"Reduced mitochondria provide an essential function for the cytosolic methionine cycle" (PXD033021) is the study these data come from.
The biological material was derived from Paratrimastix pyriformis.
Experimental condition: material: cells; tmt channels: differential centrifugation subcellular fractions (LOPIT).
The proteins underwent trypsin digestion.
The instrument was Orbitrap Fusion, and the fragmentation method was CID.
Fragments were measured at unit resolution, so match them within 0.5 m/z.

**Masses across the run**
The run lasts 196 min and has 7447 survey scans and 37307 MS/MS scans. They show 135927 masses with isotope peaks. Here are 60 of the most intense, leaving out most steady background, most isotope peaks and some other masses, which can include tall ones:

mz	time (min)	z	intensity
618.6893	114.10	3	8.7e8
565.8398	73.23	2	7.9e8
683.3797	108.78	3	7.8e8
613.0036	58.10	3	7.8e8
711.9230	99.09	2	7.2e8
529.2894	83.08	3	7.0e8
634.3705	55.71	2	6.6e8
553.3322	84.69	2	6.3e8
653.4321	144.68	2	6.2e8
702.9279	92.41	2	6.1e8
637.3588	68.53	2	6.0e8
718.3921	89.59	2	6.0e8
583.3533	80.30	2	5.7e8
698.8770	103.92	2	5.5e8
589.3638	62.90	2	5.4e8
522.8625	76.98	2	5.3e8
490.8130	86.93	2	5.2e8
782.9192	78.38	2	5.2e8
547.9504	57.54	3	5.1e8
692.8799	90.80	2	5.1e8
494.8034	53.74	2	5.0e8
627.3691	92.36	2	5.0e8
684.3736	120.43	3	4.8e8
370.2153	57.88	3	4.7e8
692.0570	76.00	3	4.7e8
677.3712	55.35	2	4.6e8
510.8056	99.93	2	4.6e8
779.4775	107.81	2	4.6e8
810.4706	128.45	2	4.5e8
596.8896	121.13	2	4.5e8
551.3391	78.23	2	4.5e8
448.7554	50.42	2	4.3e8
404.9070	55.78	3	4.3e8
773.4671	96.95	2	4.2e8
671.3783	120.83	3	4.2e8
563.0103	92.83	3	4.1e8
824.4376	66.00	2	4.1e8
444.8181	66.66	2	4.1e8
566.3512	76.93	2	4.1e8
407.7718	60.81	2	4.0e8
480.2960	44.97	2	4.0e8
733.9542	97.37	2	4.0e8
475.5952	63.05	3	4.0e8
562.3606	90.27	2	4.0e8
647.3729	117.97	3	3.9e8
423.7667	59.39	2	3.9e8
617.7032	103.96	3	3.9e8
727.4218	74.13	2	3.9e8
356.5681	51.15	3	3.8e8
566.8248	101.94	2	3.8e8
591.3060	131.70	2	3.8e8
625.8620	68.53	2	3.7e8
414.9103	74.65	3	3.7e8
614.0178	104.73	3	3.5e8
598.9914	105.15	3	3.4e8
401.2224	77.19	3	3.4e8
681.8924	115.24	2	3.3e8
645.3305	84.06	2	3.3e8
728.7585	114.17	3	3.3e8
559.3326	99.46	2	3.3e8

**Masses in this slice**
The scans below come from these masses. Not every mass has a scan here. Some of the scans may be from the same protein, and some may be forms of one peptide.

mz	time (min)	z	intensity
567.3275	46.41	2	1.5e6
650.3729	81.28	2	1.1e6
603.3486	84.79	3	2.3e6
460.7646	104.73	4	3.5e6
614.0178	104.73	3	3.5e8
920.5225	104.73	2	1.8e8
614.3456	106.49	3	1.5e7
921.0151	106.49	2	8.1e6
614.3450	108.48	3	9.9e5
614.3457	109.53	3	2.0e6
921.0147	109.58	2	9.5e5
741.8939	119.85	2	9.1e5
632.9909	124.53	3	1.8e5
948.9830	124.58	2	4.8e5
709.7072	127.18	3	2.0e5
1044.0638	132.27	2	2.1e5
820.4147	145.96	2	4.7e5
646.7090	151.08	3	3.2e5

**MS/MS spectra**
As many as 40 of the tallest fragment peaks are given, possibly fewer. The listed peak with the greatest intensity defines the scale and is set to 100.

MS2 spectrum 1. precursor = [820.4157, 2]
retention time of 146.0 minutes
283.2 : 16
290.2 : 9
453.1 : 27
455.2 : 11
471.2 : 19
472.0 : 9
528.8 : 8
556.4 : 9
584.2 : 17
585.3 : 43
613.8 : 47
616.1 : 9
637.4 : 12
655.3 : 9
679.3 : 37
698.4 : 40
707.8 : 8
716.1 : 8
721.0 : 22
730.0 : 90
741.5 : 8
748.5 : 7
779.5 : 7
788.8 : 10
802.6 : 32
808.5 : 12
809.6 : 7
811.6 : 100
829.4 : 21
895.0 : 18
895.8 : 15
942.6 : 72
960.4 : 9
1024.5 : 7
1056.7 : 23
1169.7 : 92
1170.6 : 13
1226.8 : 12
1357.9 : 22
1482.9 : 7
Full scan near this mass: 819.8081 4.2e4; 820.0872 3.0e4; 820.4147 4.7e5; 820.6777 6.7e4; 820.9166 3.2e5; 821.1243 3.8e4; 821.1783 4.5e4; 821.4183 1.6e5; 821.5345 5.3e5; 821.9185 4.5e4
Candidates, best first:
1) (+229.16)-DDGVNVINIGMTY 0.99
From: Small ribosomal subunit protein uS2 (PAPYR_6278, A0ABQ8UFG5)
Peak annotations:
283.2	y2
453.1	y4-H2O
471.2	y4
584.2	y5
616.1	b4
698.4	y6
829.4	b6
942.6	b7
1024.5	y9
1056.7	b8
1169.7	b9
1170.6	b9 isotope
1226.8	b10
1357.9	b11

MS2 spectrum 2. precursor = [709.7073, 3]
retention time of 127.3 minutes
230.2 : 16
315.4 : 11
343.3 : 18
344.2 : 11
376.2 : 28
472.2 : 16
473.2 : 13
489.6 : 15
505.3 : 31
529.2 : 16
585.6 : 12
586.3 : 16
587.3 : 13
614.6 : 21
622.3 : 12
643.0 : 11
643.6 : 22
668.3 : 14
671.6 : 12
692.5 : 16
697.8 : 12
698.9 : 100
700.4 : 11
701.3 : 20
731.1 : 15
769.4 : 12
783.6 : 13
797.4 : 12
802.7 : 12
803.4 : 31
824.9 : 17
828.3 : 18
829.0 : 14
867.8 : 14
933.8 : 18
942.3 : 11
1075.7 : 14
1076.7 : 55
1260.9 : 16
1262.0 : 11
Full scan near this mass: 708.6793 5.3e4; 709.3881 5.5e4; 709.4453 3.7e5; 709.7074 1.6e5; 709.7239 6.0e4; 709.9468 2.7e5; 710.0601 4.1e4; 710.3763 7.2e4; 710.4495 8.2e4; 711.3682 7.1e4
Candidates, best first:
1) (+229.16)-DDGVNVIN(+0.98)IGMTYEK(+229.16) 0.40
2) (+229.16)-DDGVN(+0.98)VINIGMTYEK(+229.16) 0.40
3) something unlisted 0.20
Positional isomers that this scan does not fully resolve.
From: Small ribosomal subunit protein uS2 (PAPYR_6278, A0ABQ8UFG5), if the peptide is right
Peak annotations (top candidate):
376.2	y1
472.2	b7++
505.3	y2
529.2	b8++
586.3	b9++
614.6	b10++
668.3	y3
769.4	y4
803.4	b13-H2O++
942.3	b7

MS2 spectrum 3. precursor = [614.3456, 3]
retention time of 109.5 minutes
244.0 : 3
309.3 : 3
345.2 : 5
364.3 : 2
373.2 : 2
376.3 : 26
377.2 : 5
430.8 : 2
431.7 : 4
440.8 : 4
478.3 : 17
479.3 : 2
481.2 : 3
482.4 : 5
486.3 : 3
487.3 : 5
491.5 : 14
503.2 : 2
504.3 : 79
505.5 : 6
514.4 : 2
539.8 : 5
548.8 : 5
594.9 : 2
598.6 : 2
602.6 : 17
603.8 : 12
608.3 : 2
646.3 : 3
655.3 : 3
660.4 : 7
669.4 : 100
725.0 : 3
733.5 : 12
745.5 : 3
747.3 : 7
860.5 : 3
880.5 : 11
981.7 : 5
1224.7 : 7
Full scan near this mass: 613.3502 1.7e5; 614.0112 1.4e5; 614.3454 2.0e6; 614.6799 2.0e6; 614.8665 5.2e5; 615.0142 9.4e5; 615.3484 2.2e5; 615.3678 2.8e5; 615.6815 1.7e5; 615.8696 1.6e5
Candidates, best first:
1) (+229.16)-FTPGTFTN(+0.98)QIQK(+229.16) 0.99
From: Small ribosomal subunit protein uS2 (PAPYR_6278, A0ABQ8UFG5)
Peak annotations:
309.3	y3++
376.3	y1
430.8	y5++
431.7	b6-H2O++
440.8	b6++
478.3	b2
479.3	b2 isotope
481.2	y6++
482.4	b7-H2O++
486.3	y2-H2O
487.3	y2-NH3
491.5	b7++
504.3	y2
505.5	y2 isotope
539.8	b8-H2O++
548.8	b8++
660.4	b10-H2O++
669.4	b10++
733.5	b5 or b11++
745.5	y4
860.5	y5
880.5	b6
981.7	b7
1224.7	b9

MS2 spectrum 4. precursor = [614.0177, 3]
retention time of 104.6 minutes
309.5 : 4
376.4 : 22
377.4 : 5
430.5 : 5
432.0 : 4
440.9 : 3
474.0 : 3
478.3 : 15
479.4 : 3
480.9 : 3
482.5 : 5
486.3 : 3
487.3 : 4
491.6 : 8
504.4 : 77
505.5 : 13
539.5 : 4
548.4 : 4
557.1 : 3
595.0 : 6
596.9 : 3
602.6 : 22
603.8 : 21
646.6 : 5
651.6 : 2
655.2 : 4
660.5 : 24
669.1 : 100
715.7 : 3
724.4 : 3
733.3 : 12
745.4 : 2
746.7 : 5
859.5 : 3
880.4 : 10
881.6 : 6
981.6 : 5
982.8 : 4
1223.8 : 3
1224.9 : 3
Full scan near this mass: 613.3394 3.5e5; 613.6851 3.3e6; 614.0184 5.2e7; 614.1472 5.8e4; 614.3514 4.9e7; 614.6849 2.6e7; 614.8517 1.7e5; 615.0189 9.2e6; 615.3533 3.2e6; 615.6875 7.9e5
Against scan 3, the neutral mass is about 0.98 Da lighter. Shared peaks include that scan's b7++, b8++, b10++, y1, y2, y4, y5++ and y6++.
Candidates, best first:
1) (+229.16)-FTPGTFTNQIQK(+229.16) 0.99
From: Small ribosomal subunit protein uS2 (PAPYR_6278, A0ABQ8UFG5)
Peak annotations:
376.4	y1
430.5	y5++
432.0	b6-H2O++
440.9	b6++
478.3	b2
479.4	b2 isotope
480.9	y6++
482.5	b7-H2O++
486.3	y2-H2O
487.3	y2-NH3
491.6	b7++
504.4	y2
505.5	y2 isotope
539.5	b8-H2O++
548.4	b8++
669.1	b10++
733.3	b11++
745.4	y4
859.5	y5
880.4	b6
881.6	b6 isotope
981.6	b7
982.8	b7 isotope
1223.8	b9
1224.9	b9 isotope

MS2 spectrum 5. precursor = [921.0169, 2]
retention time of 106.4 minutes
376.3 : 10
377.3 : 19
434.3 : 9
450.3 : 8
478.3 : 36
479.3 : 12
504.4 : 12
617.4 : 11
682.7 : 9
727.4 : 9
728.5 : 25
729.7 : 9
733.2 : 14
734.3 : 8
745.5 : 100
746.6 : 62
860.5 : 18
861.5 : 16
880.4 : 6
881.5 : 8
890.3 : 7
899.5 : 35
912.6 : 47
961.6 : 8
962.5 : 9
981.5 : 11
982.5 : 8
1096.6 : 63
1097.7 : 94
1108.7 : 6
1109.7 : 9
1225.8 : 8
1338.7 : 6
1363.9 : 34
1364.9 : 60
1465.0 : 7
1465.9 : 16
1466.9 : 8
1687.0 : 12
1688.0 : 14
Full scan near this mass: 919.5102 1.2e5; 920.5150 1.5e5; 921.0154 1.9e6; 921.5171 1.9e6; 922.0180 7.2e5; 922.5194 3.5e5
Same neutral mass as scan 3, in a different charge state, but 3 min earlier. Recurring here: scan 3's b2, b6, b7, y1, y2, y4 and y5.
Candidates, best first:
1) (+229.16)-FTPGTFTN(+0.98)QIQK(+229.16) 0.99
From: Small ribosomal subunit protein uS2 (PAPYR_6278, A0ABQ8UFG5)
Peak annotations:
376.3	y1
377.3	b1
450.3	a2
478.3	b2
479.3	b2 isotope
504.4	y2
617.4	y3
682.7	y10++
727.4	y4-H2O
728.5	y4-NH3
733.2	y11++
745.5	y4
746.6	y4 isotope
860.5	y5
880.4	b6
961.6	y6
981.5	b7
982.5	b7 isotope
1096.6	b8
1108.7	y7
1363.9	y10
1465.0	y11
1465.9	b11
1466.9	b11 isotope

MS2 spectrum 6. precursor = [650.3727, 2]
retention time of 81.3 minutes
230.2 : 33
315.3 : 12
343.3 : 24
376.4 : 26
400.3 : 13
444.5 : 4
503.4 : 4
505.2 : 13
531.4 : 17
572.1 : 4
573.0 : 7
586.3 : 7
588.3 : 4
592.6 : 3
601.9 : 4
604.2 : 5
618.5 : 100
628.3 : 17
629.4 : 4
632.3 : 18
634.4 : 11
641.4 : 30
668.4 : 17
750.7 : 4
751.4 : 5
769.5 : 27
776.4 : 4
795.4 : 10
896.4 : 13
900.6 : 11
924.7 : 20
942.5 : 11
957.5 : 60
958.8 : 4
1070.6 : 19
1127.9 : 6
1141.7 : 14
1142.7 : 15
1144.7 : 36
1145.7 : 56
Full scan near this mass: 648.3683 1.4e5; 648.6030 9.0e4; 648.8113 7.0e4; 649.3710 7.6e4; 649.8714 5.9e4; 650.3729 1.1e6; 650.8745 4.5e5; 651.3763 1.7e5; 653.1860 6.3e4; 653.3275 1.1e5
Candidates, best first:
1) (+229.16)-IGMTYEK(+229.16) 0.99
From: Small ribosomal subunit protein uS2 (PAPYR_6278, A0ABQ8UFG5)
Peak annotations:
315.3	a1
343.3	b1
376.4	y1
400.3	b2
503.4	a3
505.2	y2
531.4	b3
632.3	b4
641.4	prec-H2O++
668.4	y3
751.4	y4-H2O
769.5	y4
795.4	b5
900.6	y5
957.5	y6

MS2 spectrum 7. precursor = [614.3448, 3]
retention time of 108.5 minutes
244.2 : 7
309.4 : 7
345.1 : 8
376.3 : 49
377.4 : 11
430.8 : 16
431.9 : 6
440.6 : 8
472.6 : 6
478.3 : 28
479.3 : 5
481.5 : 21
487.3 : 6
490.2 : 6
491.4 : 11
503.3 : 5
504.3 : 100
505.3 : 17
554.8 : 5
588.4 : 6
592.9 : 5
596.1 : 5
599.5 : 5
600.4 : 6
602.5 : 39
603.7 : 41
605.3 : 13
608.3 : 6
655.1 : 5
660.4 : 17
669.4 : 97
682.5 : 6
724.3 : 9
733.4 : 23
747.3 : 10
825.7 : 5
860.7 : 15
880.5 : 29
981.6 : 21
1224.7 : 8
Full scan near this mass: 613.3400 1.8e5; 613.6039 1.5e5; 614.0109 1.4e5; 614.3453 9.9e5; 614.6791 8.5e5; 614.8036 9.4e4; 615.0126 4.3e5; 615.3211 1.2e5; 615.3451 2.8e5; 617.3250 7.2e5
Same precursor as scan 3. Shared peaks include scan 3's b9, b10++, y1, y2, y3++, y5, y5++ and y6++.
Candidates, best first:
1) (+229.16)-FTPGTFTN(+0.98)QIQK(+229.16) 0.65
2) (+229.16)-FTPGTFTNQ(+0.98)IQK(+229.16) 0.35
Positional isomers that this scan does not fully resolve.
From: Small ribosomal subunit protein uS2 (PAPYR_6278, A0ABQ8UFG5)
Peak annotations (top candidate):
309.4	y3++
376.3	y1
377.4	y1 isotope
430.8	y5++
478.3	b2
479.3	b2 isotope
481.5	y6++
487.3	y2-NH3
491.4	b7++
504.3	y2
505.3	y2 isotope
554.8	y7++
599.5	y3-H2O
600.4	y3-NH3
603.7	b9-H2O++
605.3	y8++
608.3	prec-H2O+++
660.4	b10-H2O++
669.4	b10++
682.5	y10++
733.4	b5 or b11++
860.7	y5
880.5	b6
981.6	b7
1224.7	b9

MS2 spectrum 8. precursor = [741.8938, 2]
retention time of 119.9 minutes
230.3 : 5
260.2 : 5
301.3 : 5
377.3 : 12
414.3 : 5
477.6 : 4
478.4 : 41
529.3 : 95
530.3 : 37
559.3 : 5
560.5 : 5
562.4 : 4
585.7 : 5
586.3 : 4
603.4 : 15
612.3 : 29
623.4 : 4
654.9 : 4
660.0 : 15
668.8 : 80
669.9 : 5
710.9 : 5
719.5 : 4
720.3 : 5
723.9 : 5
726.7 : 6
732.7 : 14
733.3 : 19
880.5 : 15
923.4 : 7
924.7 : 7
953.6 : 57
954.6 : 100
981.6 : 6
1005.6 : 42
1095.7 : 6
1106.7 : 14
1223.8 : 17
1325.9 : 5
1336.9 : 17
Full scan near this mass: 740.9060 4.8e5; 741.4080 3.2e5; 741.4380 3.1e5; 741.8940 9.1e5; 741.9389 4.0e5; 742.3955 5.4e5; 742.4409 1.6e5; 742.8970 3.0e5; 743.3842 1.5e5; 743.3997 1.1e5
Compared with scan 4, the neutral mass is about 357.26 Da lighter. Shared peaks include scan 4's b2, b6, b7 and b9.
Candidates, best first:
1) (+229.16)-FTPGTFTNQIQ 0.99
From: Small ribosomal subunit protein uS2 (PAPYR_6278, A0ABQ8UFG5)
Peak annotations:
260.2	y2
377.3	b1
478.4	b2
586.3	y5-NH3
603.4	y5
880.5	b6
953.6	a7
981.6	b7
1005.6	y9
1095.7	b8
1106.7	y10
1223.8	b9
1336.9	b10

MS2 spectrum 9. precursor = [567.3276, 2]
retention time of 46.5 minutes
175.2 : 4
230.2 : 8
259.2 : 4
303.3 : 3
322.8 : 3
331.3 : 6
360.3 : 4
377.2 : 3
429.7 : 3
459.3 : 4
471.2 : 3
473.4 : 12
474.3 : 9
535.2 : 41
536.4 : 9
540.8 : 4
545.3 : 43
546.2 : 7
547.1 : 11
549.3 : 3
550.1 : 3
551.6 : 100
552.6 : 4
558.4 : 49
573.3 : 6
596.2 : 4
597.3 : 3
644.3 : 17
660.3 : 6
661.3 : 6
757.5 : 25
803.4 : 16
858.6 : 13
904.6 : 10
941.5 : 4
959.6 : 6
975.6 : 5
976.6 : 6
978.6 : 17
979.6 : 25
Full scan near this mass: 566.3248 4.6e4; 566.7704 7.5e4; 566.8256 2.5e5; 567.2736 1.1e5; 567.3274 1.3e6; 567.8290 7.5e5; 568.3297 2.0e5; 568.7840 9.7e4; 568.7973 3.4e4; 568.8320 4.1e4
Candidates, best first:
1) (+229.16)-TGANALTTR 0.99
From: Small ribosomal subunit protein uS2 (PAPYR_6278, A0ABQ8UFG5)
Peak annotations:
175.2	y1
259.2	y2-NH3
303.3	a1
331.3	b1
377.2	y3
459.3	b3
473.4	y4-NH3
545.3	a4
558.4	prec-H2O++
573.3	b4
644.3	b5
757.5	b6
803.4	y8
858.6	b7
941.5	b8-H2O
959.6	b8

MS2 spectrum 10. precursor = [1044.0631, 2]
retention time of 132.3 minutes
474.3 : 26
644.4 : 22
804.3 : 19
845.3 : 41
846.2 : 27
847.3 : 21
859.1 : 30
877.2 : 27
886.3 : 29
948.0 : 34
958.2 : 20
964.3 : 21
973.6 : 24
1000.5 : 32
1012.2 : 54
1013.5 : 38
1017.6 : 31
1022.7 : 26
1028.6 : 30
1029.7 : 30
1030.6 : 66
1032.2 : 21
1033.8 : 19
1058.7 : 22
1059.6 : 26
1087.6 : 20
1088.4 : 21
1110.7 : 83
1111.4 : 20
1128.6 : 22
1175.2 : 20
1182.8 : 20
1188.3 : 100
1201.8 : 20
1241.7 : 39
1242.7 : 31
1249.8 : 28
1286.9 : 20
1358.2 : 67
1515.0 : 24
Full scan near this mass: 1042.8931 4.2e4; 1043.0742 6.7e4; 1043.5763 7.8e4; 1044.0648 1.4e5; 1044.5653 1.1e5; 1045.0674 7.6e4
Candidates, best first:
1) (+229.16)-MIVAIENPADVC(+57.02)IVSAR 0.90
From: Small ribosomal subunit protein uS2 (PAPYR_6278, A0ABQ8UFG5)
Peak annotations:
474.3	b2
644.4	b4
804.3	y7
886.3	b6
973.6	y9-NH3
1000.5	b7
1087.6	y10
1201.8	y11

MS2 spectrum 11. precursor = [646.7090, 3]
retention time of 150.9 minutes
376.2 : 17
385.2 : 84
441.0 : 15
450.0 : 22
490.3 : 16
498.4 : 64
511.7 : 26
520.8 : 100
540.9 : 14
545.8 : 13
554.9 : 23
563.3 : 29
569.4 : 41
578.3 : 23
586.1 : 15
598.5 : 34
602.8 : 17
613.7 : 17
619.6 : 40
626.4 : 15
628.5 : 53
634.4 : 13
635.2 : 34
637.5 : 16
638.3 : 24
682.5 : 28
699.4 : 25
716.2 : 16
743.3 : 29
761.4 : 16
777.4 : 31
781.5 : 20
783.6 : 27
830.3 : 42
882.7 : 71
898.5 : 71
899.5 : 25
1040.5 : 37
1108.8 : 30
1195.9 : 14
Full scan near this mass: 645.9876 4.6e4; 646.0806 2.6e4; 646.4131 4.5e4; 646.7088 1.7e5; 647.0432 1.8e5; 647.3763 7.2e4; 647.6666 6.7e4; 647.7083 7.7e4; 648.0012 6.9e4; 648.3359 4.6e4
Candidates, best first:
1) (+229.16)-LLILTDPLSDNQ(+0.98)PIR 0.70
2) (+229.16)-LLILTDPLSDN(+0.98)QPIR 0.25
Positional isomers that this scan does not fully resolve.
From: Small ribosomal subunit protein uS2 (PAPYR_6278, A0ABQ8UFG5)
Peak annotations (top candidate):
385.2	y3
450.0	b6++
498.4	b7++
511.7	y9-H2O++
520.8	y9++
545.8	b8-H2O++
554.9	b8++
569.4	b3
578.3	y10++
598.5	b9++
628.5	y11++ or y5
682.5	b4
743.3	y6
777.4	b12++
783.6	b5
830.3	y7
882.7	b14++
898.5	b6
899.5	b6 isotope
1040.5	y9
1108.8	b8

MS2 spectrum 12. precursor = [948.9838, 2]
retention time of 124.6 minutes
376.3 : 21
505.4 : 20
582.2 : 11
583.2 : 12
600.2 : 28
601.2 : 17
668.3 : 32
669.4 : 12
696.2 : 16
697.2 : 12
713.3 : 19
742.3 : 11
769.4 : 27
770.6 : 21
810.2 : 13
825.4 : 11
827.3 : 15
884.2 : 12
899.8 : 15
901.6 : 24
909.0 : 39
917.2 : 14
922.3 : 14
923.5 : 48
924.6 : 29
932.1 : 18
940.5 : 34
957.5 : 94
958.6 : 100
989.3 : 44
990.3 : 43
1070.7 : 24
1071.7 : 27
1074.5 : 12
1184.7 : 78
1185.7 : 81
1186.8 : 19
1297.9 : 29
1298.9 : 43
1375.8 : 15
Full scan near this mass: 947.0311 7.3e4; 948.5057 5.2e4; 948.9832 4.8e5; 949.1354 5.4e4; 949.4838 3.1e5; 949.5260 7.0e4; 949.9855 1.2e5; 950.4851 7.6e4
Against scan 6, the neutral mass is about 597.22 Da heavier. Shared peaks include scan 6's y1, y2, y3, y4 and y6.
Candidates, best first:
1) DDGVNVINIGMTYEK(+229.16) 0.99
From: Small ribosomal subunit protein uS2 (PAPYR_6278, A0ABQ8UFG5)
Peak annotations:
376.3	y1
505.4	y2
582.2	b6-H2O
583.2	b6-NH3
600.2	b6
668.3	y3
669.4	y3 isotope
713.3	b7
769.4	y4
827.3	b8
922.3	b9-H2O
923.5	b9-NH3
924.6	b9-NH3 isotope
957.5	y6
1070.7	y7
1184.7	y8
1297.9	y9

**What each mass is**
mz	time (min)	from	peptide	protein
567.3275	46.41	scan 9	(+229.16)-TGANALTTR	Small ribosomal subunit protein uS2 (A0ABQ8UFG5)
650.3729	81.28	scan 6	(+229.16)-IGMTYEK(+229.16)	Small ribosomal subunit protein uS2 (A0ABQ8UFG5)
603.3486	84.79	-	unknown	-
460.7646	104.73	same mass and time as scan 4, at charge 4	(+229.16)-FTPGTFTNQIQK(+229.16)	Small ribosomal subunit protein uS2 (A0ABQ8UFG5)
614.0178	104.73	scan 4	(+229.16)-FTPGTFTNQIQK(+229.16)	Small ribosomal subunit protein uS2 (A0ABQ8UFG5)
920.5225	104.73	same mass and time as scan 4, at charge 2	(+229.16)-FTPGTFTNQIQK(+229.16)	Small ribosomal subunit protein uS2 (A0ABQ8UFG5)
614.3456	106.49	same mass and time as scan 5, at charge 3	(+229.16)-FTPGTFTN(+0.98)QIQK(+229.16)	Small ribosomal subunit protein uS2 (A0ABQ8UFG5)
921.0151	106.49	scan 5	(+229.16)-FTPGTFTN(+0.98)QIQK(+229.16)	Small ribosomal subunit protein uS2 (A0ABQ8UFG5)
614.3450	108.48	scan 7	(+229.16)-FTPGTFTN(+0.98)QIQK(+229.16) (site uncertain)	Small ribosomal subunit protein uS2 (A0ABQ8UFG5)
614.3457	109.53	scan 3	(+229.16)-FTPGTFTN(+0.98)QIQK(+229.16)	Small ribosomal subunit protein uS2 (A0ABQ8UFG5)
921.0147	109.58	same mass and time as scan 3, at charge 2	(+229.16)-FTPGTFTN(+0.98)QIQK(+229.16)	Small ribosomal subunit protein uS2 (A0ABQ8UFG5)
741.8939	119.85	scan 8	(+229.16)-FTPGTFTNQIQ	Small ribosomal subunit protein uS2 (A0ABQ8UFG5)
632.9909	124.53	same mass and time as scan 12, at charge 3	DDGVNVINIGMTYEK(+229.16)	Small ribosomal subunit protein uS2 (A0ABQ8UFG5)
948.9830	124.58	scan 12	DDGVNVINIGMTYEK(+229.16)	Small ribosomal subunit protein uS2 (A0ABQ8UFG5)
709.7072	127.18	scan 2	(+229.16)-DDGVNVIN(+0.98)IGMTYEK(+229.16) (only a guess)	Small ribosomal subunit protein uS2 (A0ABQ8UFG5), if the peptide is right
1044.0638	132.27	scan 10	(+229.16)-MIVAIENPADVC(+57.02)IVSAR	Small ribosomal subunit protein uS2 (A0ABQ8UFG5)
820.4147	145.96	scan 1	(+229.16)-DDGVNVINIGMTY	Small ribosomal subunit protein uS2 (A0ABQ8UFG5)
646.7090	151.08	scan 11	(+229.16)-LLILTDPLSDNQ(+0.98)PIR (site uncertain)	Small ribosomal subunit protein uS2 (A0ABQ8UFG5)

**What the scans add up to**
- Scans 1, 3, 4, 5, 6, 7, 8, 9, 10, 11 and 12: 8 peptides of Small ribosomal subunit protein uS2 (PAPYR_6278, A0ABQ8UFG5). These scans cover residues 354-368, 375-391, 405-425 and 432-446 of its 589 residues. Scan 2 may belong here too.